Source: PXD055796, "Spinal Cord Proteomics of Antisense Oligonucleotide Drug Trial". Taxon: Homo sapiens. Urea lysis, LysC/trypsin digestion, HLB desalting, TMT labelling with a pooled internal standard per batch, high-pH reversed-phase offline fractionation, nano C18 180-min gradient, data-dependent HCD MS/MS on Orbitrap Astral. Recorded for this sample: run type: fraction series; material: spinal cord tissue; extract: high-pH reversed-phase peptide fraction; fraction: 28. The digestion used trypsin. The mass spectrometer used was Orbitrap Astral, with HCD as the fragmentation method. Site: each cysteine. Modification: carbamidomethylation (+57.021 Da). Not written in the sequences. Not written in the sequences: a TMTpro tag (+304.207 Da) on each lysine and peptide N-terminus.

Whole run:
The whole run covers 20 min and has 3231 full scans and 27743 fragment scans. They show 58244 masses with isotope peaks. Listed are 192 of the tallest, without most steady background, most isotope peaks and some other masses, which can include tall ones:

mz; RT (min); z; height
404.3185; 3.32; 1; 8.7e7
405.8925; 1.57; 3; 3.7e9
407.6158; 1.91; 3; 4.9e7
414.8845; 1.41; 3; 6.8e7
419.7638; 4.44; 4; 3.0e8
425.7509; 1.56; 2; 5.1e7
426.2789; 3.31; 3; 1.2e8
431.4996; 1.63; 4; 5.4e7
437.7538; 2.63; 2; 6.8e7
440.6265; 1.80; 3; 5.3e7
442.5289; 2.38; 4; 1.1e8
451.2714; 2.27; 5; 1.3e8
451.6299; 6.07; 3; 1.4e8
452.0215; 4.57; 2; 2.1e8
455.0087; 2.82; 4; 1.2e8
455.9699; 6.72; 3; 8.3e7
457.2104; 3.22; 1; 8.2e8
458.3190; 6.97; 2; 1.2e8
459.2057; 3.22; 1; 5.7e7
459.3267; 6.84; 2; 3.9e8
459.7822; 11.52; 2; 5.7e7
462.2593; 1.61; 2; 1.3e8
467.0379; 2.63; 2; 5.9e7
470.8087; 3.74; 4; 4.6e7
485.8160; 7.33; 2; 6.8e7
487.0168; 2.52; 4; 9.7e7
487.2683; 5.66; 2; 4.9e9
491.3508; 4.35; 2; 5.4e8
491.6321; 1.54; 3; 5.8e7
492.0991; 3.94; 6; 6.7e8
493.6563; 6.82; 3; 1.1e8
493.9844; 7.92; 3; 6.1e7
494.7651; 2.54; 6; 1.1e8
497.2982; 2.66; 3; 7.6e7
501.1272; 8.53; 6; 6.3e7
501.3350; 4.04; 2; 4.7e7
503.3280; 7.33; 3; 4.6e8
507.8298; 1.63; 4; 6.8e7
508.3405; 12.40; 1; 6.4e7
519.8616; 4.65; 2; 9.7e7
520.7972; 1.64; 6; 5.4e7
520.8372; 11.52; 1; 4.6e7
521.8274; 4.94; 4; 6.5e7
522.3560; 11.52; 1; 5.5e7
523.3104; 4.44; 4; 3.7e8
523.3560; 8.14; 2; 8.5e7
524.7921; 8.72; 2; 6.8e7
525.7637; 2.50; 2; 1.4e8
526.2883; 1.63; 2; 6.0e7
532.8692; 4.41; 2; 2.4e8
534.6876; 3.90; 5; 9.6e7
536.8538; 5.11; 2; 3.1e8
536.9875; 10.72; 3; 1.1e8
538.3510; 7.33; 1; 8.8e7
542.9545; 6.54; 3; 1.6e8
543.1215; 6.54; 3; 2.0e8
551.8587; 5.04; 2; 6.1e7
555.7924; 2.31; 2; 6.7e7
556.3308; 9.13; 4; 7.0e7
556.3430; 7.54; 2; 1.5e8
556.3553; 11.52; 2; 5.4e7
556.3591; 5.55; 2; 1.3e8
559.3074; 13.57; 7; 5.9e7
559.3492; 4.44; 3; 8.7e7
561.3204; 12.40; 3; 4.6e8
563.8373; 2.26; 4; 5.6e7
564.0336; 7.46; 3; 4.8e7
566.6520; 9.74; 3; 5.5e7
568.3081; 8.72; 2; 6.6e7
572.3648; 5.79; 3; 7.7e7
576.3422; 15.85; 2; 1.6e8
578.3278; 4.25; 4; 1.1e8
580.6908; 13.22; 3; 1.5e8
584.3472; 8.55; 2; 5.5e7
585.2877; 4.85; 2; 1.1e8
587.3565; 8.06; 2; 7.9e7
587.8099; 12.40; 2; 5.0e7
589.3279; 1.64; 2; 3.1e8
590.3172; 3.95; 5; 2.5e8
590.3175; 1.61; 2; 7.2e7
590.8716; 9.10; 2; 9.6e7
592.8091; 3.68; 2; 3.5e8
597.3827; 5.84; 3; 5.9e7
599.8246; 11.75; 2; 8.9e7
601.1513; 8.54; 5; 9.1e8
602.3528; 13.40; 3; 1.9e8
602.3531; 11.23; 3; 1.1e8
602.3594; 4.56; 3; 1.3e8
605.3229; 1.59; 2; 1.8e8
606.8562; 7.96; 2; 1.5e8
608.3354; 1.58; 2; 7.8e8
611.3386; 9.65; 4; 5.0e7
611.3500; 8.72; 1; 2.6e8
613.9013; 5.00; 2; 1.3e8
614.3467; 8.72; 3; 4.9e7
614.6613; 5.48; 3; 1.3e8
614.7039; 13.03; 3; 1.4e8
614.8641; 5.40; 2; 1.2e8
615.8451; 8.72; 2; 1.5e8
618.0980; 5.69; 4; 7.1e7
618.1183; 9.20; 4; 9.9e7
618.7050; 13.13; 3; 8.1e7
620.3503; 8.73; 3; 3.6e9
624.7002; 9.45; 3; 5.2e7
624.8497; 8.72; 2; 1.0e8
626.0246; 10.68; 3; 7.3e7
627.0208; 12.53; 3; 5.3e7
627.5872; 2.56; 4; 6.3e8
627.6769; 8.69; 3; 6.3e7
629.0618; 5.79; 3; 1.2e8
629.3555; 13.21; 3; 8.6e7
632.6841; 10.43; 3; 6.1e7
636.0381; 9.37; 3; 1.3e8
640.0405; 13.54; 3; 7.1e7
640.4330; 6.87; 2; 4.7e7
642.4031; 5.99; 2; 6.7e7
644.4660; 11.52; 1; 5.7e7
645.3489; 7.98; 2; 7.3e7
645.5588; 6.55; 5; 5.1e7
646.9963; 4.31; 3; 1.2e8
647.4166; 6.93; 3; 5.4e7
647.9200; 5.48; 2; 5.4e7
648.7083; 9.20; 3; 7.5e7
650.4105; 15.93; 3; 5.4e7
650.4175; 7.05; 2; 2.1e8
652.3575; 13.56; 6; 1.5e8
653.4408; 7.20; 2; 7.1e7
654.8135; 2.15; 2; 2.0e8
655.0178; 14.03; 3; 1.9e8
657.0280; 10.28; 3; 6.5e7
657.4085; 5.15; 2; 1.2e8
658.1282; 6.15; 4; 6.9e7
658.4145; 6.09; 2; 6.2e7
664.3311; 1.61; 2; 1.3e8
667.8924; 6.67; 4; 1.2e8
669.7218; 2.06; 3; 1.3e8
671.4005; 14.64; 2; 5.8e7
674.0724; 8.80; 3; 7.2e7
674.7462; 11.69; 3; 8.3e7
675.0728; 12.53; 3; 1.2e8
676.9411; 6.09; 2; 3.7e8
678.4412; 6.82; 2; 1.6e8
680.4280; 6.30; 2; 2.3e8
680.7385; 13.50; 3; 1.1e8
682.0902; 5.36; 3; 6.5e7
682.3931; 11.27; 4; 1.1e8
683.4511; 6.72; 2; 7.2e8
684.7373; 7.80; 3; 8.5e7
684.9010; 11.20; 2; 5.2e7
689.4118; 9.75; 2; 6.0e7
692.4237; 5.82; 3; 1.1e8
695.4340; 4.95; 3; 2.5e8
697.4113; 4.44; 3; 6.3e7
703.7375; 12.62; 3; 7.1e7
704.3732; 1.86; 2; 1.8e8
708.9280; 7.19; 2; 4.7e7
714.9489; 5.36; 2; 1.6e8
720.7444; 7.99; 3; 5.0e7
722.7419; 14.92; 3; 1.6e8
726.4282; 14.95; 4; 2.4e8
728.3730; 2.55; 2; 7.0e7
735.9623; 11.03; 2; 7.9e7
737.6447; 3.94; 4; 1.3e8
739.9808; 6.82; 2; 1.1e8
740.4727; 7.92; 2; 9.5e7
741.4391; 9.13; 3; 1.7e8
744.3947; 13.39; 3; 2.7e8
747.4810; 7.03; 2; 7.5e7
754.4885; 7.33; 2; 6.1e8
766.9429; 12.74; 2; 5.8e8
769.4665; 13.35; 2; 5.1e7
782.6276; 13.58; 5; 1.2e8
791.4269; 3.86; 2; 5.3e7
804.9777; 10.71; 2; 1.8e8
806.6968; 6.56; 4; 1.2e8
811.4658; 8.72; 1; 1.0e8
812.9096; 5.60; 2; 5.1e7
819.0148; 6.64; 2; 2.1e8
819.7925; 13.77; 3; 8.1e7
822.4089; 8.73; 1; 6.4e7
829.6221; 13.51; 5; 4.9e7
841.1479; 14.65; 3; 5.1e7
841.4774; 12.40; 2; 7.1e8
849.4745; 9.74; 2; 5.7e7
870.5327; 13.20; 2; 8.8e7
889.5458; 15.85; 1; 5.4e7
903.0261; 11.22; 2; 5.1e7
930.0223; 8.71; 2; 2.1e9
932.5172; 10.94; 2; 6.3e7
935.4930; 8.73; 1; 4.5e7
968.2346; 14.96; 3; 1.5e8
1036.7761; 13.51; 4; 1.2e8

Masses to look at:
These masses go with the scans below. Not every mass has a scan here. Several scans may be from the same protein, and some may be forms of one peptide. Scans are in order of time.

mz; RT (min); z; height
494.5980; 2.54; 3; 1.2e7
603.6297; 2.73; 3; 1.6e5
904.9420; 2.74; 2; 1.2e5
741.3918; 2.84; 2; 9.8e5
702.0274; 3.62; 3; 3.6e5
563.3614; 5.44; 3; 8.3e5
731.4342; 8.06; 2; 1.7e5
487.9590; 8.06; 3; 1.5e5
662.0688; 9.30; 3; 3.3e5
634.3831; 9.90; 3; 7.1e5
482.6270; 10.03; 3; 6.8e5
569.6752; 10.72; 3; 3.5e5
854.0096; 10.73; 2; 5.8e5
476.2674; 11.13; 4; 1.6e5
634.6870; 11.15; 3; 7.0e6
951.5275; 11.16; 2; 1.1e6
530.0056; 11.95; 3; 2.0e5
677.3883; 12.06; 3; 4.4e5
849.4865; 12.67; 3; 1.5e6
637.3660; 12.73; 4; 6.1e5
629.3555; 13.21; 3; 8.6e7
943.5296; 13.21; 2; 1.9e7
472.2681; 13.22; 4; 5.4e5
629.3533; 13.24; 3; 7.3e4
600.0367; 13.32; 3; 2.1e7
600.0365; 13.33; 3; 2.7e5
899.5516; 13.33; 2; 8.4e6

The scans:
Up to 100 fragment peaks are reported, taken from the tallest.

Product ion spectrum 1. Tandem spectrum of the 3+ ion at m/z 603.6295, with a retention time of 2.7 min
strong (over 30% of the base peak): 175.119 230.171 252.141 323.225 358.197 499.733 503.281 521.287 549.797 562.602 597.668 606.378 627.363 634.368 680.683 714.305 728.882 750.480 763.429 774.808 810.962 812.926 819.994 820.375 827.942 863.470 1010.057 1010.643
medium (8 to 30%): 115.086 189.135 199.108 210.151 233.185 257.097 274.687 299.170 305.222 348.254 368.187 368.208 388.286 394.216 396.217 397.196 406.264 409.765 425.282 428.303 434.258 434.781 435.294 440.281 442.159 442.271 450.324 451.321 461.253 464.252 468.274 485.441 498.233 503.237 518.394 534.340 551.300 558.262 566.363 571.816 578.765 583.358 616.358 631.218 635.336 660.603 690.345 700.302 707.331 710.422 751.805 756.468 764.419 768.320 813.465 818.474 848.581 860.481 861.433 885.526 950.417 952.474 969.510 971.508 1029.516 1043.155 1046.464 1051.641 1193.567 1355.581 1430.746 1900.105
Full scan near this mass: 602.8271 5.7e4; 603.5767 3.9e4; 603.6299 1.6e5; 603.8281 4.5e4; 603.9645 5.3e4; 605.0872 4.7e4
Assignments: y1 at 175.119, y4 at 461.253, y7 at 820.375, y9 at 1046.464, b1 at 434.258, b2 at 521.287, b3 at 634.368, b4 at 763.429, b5 at 860.481, y5-NH3 at 558.262, b2-H2O at 503.281, b3-H2O at 616.358, b6-H2O at 971.508, a1 at 406.264, a3 at 606.378
Peptide candidates:
  ESLEPEMNNQASR: very strong, 99%
Protein: Spectrin beta chain, non-erythrocytic 1 (SPTBN1, Q01082)

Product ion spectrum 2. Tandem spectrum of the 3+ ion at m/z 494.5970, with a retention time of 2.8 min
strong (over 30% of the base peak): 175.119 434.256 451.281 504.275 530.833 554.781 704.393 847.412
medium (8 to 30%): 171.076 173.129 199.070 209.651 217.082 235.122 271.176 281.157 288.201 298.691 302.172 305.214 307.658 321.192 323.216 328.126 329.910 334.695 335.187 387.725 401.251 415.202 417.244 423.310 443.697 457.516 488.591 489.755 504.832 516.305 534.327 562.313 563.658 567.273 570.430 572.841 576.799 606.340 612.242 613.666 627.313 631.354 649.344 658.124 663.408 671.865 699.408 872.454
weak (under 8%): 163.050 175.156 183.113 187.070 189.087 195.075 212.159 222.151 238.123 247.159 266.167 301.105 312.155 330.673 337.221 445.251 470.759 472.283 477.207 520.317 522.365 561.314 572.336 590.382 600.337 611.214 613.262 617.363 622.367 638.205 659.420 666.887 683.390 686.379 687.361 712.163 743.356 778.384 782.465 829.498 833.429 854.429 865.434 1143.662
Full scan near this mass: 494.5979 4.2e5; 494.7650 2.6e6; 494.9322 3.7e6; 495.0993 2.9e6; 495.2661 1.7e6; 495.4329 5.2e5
Assignments: y1 at 175.119, y2 at 288.201, y3 at 417.244, y4 at 504.275, y5 at 617.363, y6 at 704.393, y7 at 833.429, b1 at 434.256, b2 at 562.313, b3 at 649.344, b4 at 778.384, y2-NH3 at 271.176, y5-NH3 at 600.337, y6-H2O at 686.379, y6-NH3 at 687.361, b5-H2O at 847.412, a2 at 534.327, p-H2O 3+ at 488.591, cleaved tag at 305.214
Peptide candidates:
  EQSESLSELR: very strong, 99%
Protein: Microtubule cross-linking factor 3 (MTCL3, Q5TF21)

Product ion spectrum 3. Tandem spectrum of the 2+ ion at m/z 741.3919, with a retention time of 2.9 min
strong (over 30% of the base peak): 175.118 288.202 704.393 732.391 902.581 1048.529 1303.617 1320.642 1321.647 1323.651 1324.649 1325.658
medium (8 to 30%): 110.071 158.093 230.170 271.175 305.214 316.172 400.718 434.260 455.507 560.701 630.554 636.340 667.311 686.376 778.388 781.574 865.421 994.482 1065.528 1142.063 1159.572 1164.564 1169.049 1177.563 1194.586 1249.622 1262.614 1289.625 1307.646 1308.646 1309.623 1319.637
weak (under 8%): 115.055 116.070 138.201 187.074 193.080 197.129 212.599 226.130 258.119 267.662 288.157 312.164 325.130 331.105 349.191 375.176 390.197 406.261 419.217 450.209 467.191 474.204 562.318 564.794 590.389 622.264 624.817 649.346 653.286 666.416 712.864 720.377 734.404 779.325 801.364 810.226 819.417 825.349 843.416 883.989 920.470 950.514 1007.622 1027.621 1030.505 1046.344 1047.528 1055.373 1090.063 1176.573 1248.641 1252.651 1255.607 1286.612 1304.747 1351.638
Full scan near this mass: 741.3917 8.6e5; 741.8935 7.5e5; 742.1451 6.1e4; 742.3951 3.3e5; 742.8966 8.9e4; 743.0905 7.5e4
Same neutral mass as scan 2, in a different charge state and at about the same time. Shared peaks include that scan's b1, b2, b3, b4, y1, y2 and y6.
Assignments: y1 at 175.118, y2 at 288.202, y6 at 704.393, y8 at 920.470, y9 at 1048.529, b1 at 434.260, b2 at 562.318, b3 at 649.346, b4 at 778.388, b5 at 865.421, b7 at 1065.528, b8 at 1194.586, b9 at 1307.646, y1-NH3 at 158.093, y2-NH3 at 271.175, y6-H2O at 686.376, y9-H2O at 1030.505, b7-H2O at 1047.528, b8-H2O at 1176.573, b8-NH3 at 1177.563, a1 at 406.261, p-H2O 2+ at 732.391, SLS internal at 288.157, cleaved tag at 305.214, b9 iso1 at 1308.646
Peptide candidates:
  EQSESLSELR: very strong, 99%
Protein: Microtubule cross-linking factor 3 (MTCL3, Q5TF21)

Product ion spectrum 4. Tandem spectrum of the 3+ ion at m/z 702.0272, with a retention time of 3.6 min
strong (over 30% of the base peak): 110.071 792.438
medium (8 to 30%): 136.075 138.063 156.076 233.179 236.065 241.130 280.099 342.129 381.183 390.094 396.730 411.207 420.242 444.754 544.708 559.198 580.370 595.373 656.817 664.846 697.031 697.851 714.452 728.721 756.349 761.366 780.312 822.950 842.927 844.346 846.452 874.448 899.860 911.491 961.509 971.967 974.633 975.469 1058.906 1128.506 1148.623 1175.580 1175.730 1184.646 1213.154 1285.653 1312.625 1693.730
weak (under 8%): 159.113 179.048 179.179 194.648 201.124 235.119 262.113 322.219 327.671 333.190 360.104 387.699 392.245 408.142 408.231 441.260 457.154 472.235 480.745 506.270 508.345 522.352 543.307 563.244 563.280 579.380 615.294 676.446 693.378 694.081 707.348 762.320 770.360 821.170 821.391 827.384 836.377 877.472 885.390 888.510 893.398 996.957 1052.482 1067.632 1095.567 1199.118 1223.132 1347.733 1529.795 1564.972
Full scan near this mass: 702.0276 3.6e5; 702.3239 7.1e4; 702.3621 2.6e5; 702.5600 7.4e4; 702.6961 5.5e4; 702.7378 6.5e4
Assignments: y2 at 580.370, y4 at 792.438, y4 2+ at 396.730, y12 2+ at 842.927, b1 at 420.242, b4 at 761.366, b5 at 874.448, b8 at 1175.580, b9 at 1312.625, b9 2+ at 656.817, b12 2+ at 827.384, y5-H2O at 911.491, a1 at 392.245, a5 at 846.452, PED internal at 342.129, immonium H at 110.071
Peptide candidates:
  DPEDISVDHPDEK: very strong, 99%
Protein: Spectrin beta chain, non-erythrocytic 1 (SPTBN1, Q01082)

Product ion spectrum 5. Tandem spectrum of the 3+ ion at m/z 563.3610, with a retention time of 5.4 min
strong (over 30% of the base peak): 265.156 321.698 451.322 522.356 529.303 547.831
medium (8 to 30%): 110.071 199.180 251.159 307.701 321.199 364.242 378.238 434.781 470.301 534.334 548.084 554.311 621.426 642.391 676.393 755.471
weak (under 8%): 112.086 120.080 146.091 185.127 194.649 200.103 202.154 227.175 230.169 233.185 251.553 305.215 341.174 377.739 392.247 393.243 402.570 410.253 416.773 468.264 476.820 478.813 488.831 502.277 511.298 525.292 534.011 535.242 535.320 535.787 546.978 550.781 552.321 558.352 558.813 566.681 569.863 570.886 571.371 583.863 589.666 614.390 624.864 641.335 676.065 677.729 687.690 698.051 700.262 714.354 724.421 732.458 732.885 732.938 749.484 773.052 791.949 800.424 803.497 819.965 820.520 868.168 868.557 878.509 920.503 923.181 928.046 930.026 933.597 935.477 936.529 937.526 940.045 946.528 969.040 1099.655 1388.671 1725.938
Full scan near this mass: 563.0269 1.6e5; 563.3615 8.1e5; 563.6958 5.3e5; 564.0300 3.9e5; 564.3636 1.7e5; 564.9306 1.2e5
Assignments: y1 at 451.322, y2 at 522.356, y3 at 621.426, y4 at 749.484, y5 at 820.520, y6 at 933.597, b1 at 392.247, b2 at 529.303, b2 2+ at 265.156, b3 at 642.391, b3 2+ at 321.698, b4 at 755.471, b4 2+ at 378.238, b5 at 868.557, b5 2+ at 434.781, b6 2+ at 470.301, b7 2+ at 534.334, b8 2+ at 583.863, y4-NH3 at 732.458, y5-NH3 at 803.497, b2-H2O at 511.298, a3 at 614.390, IA internal at 185.127, LI-CO internal at 199.180, AQ internal at 200.103, LI internal at 227.175, immonium H at 110.071, cleaved tag at 305.215
Peptide candidates:
  SHLIIAQVAK: very strong, 99%
Protein: Biotinidase (BTD, P43251)

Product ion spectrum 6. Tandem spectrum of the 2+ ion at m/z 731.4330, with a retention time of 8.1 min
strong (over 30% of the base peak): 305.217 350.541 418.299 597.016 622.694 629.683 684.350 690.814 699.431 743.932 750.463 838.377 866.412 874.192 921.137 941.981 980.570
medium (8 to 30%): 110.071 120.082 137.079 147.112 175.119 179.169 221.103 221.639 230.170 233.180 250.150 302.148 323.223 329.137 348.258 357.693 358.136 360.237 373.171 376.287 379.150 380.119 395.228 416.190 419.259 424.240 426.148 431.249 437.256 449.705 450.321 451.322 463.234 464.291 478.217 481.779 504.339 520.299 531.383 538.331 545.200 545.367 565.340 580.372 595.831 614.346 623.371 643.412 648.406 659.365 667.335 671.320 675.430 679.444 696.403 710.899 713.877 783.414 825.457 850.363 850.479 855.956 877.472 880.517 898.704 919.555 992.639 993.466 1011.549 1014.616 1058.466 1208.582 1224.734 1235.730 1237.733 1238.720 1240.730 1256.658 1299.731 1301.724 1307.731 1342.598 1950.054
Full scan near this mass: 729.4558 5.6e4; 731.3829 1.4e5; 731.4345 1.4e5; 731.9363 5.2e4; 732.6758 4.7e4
Assignments: y1 at 451.322, y2 at 580.372, y3 at 679.444, y4 at 750.463, b1 at 418.299, b2 at 565.340, b6 at 1011.549, y5-NH3 at 880.517, b3-CH4SO at 648.406, immonium F at 120.082, cleaved tag at 305.217
Peptide candidates:
  LM[Oxidation]FAVEK: strong, 90%
Protein: Protein odr-4 homolog (ODR4, Q5SWX8)

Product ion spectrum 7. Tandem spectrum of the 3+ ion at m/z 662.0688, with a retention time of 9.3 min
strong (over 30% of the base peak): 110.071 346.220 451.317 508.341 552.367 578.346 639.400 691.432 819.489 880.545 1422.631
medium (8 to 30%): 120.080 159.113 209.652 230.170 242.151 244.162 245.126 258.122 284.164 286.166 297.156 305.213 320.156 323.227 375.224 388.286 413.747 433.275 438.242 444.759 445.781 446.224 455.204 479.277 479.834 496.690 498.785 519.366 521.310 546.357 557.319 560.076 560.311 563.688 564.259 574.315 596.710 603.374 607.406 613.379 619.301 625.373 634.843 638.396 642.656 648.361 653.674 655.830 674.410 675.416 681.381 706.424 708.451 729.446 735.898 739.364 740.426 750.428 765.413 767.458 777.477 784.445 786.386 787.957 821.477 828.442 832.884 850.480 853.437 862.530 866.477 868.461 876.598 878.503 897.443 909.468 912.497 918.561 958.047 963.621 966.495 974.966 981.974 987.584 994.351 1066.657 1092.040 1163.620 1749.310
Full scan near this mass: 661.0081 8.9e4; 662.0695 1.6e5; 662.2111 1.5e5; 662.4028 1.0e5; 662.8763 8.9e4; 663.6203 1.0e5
Assignments: y1 at 451.317, y2 at 552.367, y3 at 639.400, y4 at 767.458, y5 at 880.545, b2 at 479.277, b3 at 578.346, b4 at 691.432, b5 at 819.489, b6 at 918.561, y4-NH3 at 750.428, y4-H2O 2+ at 375.224, y5-H2O at 862.530, b7-H2O at 987.584, cleaved tag at 305.213
Peptide candidates:
  SSVLQVSVLQSTK: very strong, 99%
Protein: 2',5'-phosphodiesterase 12 (PDE12, Q6L8Q7)

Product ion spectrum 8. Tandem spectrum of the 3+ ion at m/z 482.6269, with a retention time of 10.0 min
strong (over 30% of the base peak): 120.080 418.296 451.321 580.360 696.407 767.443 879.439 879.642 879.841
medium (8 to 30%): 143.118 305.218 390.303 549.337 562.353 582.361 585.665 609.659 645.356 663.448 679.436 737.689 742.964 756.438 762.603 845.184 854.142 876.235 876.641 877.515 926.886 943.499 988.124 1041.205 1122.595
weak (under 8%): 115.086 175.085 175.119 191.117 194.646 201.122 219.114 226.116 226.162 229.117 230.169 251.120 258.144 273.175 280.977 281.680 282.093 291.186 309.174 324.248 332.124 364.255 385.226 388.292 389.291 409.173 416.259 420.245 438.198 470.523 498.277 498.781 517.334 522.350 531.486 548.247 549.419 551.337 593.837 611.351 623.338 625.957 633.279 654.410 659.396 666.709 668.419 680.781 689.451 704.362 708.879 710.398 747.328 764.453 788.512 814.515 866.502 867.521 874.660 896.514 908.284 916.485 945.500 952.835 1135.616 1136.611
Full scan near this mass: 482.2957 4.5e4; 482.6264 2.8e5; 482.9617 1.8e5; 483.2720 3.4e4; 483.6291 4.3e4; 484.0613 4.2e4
Against scan 6, the neutral mass is about 15.99 Da lighter. Recurring here: that scan's b1, y1, y2 and y3. Shifted by that mass: scan 6's b2 to 549.337.
Assignments: y1 at 451.321, y1 2+ at 226.162, y2 at 580.360, y3 at 679.436, b1 at 418.296, b2 at 549.337, b3 at 696.407, b4 at 767.443, b5 at 866.502, y2-H2O at 562.353, y2-H2O 2+ at 281.680, a1 at 390.303, a3 at 668.419, immonium F at 120.080
Peptide candidates:
  LMFAVEK: very strong, 98%
Protein: Protein odr-4 homolog (ODR4, Q5SWX8)

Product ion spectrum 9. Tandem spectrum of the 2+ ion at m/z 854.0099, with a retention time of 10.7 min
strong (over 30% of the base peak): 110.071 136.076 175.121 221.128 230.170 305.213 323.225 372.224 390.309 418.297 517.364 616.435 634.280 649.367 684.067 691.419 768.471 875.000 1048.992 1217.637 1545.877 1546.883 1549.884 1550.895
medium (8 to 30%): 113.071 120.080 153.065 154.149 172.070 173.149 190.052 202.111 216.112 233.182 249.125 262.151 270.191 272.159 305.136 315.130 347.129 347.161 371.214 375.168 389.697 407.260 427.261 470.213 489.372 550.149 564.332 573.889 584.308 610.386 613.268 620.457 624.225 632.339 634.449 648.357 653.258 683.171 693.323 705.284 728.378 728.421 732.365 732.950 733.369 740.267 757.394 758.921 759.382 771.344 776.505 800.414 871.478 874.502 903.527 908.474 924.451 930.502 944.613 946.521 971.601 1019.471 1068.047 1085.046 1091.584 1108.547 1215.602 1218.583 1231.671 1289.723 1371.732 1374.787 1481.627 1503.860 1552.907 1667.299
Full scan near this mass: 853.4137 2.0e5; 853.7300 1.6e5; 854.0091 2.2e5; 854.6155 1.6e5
Assignments: y1 at 175.121, y5 at 649.367, y9 at 1091.584, y11 at 1289.723, b1 at 418.297, b2 at 517.364, b3 at 616.435, b6 at 944.613, y2-H2O at 270.191, y3-NH3 at 372.224, y5-NH3 at 632.339, a1 at 390.309, a2 at 489.372, immonium Y at 136.076, cleaved tag at 305.213
Peptide candidates:
  LVVSQLNPYTLR: very strong, 99%
Protein: Adhesion G protein-coupled receptor L1 (ADGRL1, O94910)

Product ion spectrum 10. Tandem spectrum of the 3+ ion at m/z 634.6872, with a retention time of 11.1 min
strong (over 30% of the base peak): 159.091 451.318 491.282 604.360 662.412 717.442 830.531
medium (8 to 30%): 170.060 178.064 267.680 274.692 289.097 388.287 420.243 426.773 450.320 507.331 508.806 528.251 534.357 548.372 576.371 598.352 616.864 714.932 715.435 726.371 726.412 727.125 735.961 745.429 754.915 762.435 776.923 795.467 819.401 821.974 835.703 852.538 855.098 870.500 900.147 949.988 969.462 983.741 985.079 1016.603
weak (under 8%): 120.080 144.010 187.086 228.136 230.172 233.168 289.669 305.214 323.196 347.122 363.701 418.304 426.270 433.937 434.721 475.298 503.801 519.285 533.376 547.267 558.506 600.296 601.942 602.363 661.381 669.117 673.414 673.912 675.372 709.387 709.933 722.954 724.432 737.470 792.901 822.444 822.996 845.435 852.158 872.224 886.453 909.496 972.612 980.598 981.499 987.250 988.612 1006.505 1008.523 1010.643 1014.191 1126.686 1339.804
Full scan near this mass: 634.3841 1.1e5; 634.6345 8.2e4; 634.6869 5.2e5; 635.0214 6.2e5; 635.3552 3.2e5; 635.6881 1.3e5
Assignments: y1 at 451.318, y2 at 598.352, y3 at 726.412, y4 at 886.453, b1 at 420.243, b2 at 491.282, b3 at 604.360, b4 at 717.442, b5 at 830.531, b6 at 1016.603, y2-CH4SO at 534.357, y3-CH4SO at 662.412, y3-NH3 at 709.387, y4-CH4SO at 822.444, y5-CH4SO at 1008.523, y5-NH3 2+ at 528.251, a3 at 576.371, a6 at 988.612, immonium W at 159.091, cleaved tag at 305.214
Peptide candidates:
  DALLLWCQM[Oxidation]K: very strong, 99%
Protein: Spectrin beta chain, non-erythrocytic 1 (SPTBN1, Q01082) (or a close relative)

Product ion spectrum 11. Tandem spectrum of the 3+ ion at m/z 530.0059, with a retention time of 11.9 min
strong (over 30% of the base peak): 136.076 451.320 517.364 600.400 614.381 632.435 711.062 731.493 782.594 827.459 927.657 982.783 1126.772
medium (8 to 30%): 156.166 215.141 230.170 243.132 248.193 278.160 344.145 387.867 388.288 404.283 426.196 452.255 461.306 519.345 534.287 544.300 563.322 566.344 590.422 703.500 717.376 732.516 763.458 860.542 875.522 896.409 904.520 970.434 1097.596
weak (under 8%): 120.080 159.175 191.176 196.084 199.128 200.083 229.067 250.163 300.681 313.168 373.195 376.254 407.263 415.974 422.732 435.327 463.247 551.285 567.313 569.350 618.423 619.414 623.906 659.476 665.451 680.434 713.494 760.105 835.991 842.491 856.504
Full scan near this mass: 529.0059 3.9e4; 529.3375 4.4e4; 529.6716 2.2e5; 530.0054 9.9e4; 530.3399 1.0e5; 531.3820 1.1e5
Assignments: y1 at 451.320, y2 at 614.381, y4 at 856.504, b1 at 404.283, b2 at 517.364, b3 at 618.423, b4 at 731.493, b5 at 860.542, b3-H2O at 600.400, b4-H2O at 713.494, a3 at 590.422, a4 at 703.500, immonium Y at 136.076
Peptide candidates:
  VLTLELYK picked at isotope +1: very strong, 99%
Protein: Creatine kinase M-type (CKM, P06732)

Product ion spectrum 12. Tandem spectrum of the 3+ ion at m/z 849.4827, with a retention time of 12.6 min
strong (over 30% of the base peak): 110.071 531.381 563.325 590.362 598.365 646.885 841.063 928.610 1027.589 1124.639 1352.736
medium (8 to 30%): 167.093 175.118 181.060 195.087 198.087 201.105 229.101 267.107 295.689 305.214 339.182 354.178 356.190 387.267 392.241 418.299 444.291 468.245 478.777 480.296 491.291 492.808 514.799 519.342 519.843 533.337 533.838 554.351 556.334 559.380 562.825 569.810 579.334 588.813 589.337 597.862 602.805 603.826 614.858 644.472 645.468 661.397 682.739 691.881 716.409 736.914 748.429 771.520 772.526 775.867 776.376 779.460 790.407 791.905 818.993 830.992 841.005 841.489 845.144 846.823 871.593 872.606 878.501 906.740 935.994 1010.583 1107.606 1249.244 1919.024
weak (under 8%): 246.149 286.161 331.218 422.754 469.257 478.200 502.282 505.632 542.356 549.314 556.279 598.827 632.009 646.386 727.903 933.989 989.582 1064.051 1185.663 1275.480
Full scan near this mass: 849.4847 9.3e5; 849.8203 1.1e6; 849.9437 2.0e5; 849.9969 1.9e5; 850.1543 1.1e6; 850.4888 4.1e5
Assignments: y1 at 175.118, y4 at 444.291, y7 at 716.409, y10 at 1027.589, y11 at 1124.639, y11 2+ at 562.825, y13 at 1352.736, b1 at 418.299, b2 at 531.381, b3 at 644.472, b4 at 772.526, b5 at 871.593, b6 at 928.610, b7 2+ at 533.337, b8 2+ at 597.862, b9 2+ at 646.386, y11-NH3 at 1107.606, immonium H at 110.071, cleaved tag at 305.214
Peptide candidates:
  LLIQVGHEPMPPTLGTNVLGR: very strong, 99%
Protein: Mitochondrial carrier homolog 1 (MTCH1, Q9NZJ7)

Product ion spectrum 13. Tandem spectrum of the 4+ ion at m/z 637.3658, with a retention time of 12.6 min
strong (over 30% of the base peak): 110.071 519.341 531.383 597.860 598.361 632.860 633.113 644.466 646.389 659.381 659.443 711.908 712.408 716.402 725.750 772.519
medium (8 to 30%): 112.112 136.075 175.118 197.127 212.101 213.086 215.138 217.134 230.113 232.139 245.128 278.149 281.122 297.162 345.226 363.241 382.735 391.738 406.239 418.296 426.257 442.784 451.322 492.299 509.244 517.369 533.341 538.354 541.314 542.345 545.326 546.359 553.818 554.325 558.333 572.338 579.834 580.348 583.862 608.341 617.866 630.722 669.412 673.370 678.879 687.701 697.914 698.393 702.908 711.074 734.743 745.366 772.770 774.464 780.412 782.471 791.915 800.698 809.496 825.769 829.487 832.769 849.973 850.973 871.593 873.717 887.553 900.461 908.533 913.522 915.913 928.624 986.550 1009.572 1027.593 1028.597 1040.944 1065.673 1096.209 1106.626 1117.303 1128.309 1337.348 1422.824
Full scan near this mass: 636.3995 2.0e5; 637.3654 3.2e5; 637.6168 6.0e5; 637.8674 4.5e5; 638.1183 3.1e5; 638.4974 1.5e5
Same neutral mass as scan 12, in a different charge state and at about the same time. Recurring here: scan 12's b5, b6, b7 2+, b8 2+, b9 2+, y1, y7 and y10.
Assignments: y1 at 175.118, y2 at 232.139, y3 at 345.226, y5 at 558.333, y6 at 659.381, y7 at 716.402, y8 at 829.487, y10 at 1027.593, b1 at 418.296, b2 at 531.383, b3 at 644.466, b4 at 772.519, b5 at 871.593, b6 at 928.624, b7 at 1065.673, b7 2+ at 533.341, b8 2+ at 597.860, b9 2+ at 646.389, b10 at 1422.824, b10 2+ at 711.908, y5-NH3 at 541.314, y7-H2O at 698.393, y8-H2O 2+ at 406.239, y9-NH3 at 913.522, y10-H2O at 1009.572, y11-H2O at 1106.626, y11-H2O 2+ at 553.818, b10-H2O 2+ at 702.908, b13-NH3 2+ at 850.973, b16-NH3 2+ at 986.550, p-H2O 4+ at 632.860, p-NH3 4+ at 633.113, TL-H2O internal at 197.127, TL internal at 215.138, immonium H at 110.071, b8 2+ iso1 at 598.361, b10 2+ iso1 at 712.408
Peptide candidates:
  LLIQVGHEPMPPTLGTNVLGR: very strong, 99%
Protein: Mitochondrial carrier homolog 1 (MTCH1, Q9NZJ7)

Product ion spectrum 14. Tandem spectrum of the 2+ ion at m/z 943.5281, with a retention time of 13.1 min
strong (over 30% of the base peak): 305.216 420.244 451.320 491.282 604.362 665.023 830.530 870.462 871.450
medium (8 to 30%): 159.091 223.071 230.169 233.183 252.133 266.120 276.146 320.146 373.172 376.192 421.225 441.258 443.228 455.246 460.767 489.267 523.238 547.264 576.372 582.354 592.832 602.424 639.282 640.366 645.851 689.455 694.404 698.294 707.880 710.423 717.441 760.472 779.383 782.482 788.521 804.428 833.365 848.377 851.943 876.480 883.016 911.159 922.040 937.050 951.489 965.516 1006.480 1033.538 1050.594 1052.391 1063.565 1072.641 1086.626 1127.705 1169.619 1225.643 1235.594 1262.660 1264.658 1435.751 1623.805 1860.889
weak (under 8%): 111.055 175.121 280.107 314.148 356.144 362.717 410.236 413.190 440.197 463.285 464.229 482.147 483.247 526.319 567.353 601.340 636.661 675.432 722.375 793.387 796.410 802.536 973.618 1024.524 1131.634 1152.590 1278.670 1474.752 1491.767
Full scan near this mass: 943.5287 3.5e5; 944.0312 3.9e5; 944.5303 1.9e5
Against scan 10, the neutral mass is about 16.00 Da lighter. Shared peaks include that scan's b1, b2, b3, b4, b5 and y1. Shifted by that mass: scan 10's y2 to 582.354, y3 to 710.423, y4 to 870.462.
Assignments: y1 at 451.320, y2 at 582.354, y3 at 710.423, y4 at 870.462, y6 at 1169.619, b1 at 420.244, b2 at 491.282, b3 at 604.362, b4 at 717.441, b5 at 830.530, b9 at 1435.751, y6-NH3 at 1152.590, a2 at 463.285, a3 at 576.372, a4 at 689.455, a5 at 802.536, immonium W at 159.091, cleaved tag at 305.216
Peptide candidates:
  DALLLWCQMK: very strong, 99%
Protein: Spectrin beta chain, non-erythrocytic 1 (SPTBN1, Q01082) (or a close relative)

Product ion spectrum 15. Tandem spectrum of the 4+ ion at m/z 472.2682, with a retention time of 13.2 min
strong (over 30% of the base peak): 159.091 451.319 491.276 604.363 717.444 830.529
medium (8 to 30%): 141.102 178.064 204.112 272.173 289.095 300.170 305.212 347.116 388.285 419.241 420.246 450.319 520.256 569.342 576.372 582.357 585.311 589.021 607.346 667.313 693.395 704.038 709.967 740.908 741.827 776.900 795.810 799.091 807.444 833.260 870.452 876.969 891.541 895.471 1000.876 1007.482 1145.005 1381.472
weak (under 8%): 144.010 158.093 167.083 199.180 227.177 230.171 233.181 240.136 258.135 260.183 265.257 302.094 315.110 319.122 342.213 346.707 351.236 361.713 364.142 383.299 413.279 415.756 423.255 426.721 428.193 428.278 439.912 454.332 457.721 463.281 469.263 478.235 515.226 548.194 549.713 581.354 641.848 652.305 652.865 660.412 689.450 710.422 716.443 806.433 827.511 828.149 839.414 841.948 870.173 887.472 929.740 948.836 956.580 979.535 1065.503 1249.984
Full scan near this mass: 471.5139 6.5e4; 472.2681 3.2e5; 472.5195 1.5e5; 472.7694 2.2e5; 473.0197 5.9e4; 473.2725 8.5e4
The same neutral mass as scan 14, in a different charge state and at about the same time. Recurring here: that scan's b2, b3, b4, b5, y1, y2, y3 and y4.
Assignments: y1 at 451.319, y2 at 582.357, y3 at 710.422, y4 at 870.452, y6 2+ at 585.311, y7 2+ at 641.848, b1 at 420.246, b2 at 491.276, b3 at 604.363, b4 at 717.444, b5 at 830.529, y3-NH3 at 693.395, y5-NH3 2+ at 520.256, a2 at 463.281, a3 at 576.372, a4 at 689.450, LL-CO internal at 199.180, LL internal at 227.177, LW-CO internal at 272.173, CQ internal at 289.095, LW internal at 300.170, WC-CO internal at 319.122, WC internal at 347.116, immonium W at 159.091, cleaved tag at 305.212
Peptide candidates:
  DALLLWCQMK: very strong, 99%
Protein: Spectrin beta chain, non-erythrocytic 1 (SPTBN1, Q01082) (or a close relative)

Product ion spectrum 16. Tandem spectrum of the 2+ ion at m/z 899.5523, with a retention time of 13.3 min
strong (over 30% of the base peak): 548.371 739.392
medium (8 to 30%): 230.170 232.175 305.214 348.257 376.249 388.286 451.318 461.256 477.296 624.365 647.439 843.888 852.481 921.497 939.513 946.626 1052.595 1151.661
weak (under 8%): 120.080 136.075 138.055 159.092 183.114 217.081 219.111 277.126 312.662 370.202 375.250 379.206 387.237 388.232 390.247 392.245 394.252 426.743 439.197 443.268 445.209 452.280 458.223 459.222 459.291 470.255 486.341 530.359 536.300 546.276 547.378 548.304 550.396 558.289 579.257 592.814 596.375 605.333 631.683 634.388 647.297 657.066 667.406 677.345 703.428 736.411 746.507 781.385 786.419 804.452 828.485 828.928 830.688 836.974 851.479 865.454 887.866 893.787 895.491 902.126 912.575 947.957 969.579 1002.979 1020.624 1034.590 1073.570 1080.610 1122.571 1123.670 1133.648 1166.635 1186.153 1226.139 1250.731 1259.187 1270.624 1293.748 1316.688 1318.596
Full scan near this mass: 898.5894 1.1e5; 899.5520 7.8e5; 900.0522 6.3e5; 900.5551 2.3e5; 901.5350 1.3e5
Assignments: y1 at 451.318, y2 at 548.371, y3 at 647.439, y4 at 746.507, y6 at 946.626, y7 2+ at 530.359, b1 at 376.249, b2 at 477.296, b3 at 624.365, b4 at 739.392, b5 at 852.481, b6 at 939.513, b7 at 1052.595, b8 at 1151.661, b9 at 1250.731, b2-H2O at 459.291, b6-H2O at 921.497, b7-H2O at 1034.590, b8-H2O at 1133.648, a1 at 348.257, a3 at 596.375, a8 at 1123.670, immonium F at 120.080, cleaved tag at 305.214
Peptide candidates:
  ATFDISLVVPK: very strong, 99%
Protein: Puromycin-sensitive aminopeptidase (NPEPPS, P55786) (or a close relative)

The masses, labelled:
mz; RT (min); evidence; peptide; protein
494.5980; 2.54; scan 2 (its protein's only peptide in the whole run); EQSESLSELR; MTCL3 (rests on one peptide)
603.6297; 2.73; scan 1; ESLEPEMNNQASR; SPTBN1
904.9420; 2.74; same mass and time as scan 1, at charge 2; ESLEPEMNNQASR; SPTBN1
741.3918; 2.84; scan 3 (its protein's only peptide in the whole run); EQSESLSELR; MTCL3 (rests on one peptide)
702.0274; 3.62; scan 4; DPEDISVDHPDEK; SPTBN1
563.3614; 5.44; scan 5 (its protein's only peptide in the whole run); SHLIIAQVAK; BTD (rests on one peptide)
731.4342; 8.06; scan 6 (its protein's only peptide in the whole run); LM[Oxidation]FAVEK; ODR4 (rests on one peptide)
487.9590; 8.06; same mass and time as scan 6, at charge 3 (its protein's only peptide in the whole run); LM[Oxidation]FAVEK; ODR4 (rests on one peptide)
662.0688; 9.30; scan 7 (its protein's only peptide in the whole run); SSVLQVSVLQSTK; PDE12 (rests on one peptide)
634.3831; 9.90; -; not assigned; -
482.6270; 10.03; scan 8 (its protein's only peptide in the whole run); LMFAVEK; ODR4 (rests on one peptide)
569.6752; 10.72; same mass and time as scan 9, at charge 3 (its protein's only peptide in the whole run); LVVSQLNPYTLR; ADGRL1 (rests on one peptide)
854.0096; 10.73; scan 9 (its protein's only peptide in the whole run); LVVSQLNPYTLR; ADGRL1 (rests on one peptide)
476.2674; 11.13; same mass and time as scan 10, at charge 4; DALLLWCQM[Oxidation]K; SPTBN1 (or a close relative)
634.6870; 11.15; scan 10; DALLLWCQM[Oxidation]K; SPTBN1 (or a close relative)
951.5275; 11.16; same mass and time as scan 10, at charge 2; DALLLWCQM[Oxidation]K; SPTBN1 (or a close relative)
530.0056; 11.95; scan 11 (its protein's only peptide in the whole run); VLTLELYK picked at isotope +1; CKM (rests on one peptide)
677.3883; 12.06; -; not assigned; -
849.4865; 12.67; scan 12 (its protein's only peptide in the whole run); LLIQVGHEPMPPTLGTNVLGR; MTCH1 (rests on one peptide)
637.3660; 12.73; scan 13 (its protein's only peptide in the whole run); LLIQVGHEPMPPTLGTNVLGR; MTCH1 (rests on one peptide)
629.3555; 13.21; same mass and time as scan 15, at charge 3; DALLLWCQMK; SPTBN1 (or a close relative)
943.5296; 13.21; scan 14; DALLLWCQMK; SPTBN1 (or a close relative)
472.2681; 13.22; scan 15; DALLLWCQMK; SPTBN1 (or a close relative)
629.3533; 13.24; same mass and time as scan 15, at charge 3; DALLLWCQMK; SPTBN1 (or a close relative)
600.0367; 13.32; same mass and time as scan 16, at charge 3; ATFDISLVVPK; NPEPPS (or a close relative)
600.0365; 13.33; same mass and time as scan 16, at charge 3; ATFDISLVVPK; NPEPPS (or a close relative)
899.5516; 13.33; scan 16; ATFDISLVVPK; NPEPPS (or a close relative)

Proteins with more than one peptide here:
- Scans 1, 4, 10, 14 and 15: 3 peptides of Spectrin beta chain, non-erythrocytic 1 (SPTBN1, Q01082). These scans cover residues 177-186, 252-264 and 892-904 of its 2364 residues. 1 of the peptides could also come from a close relative.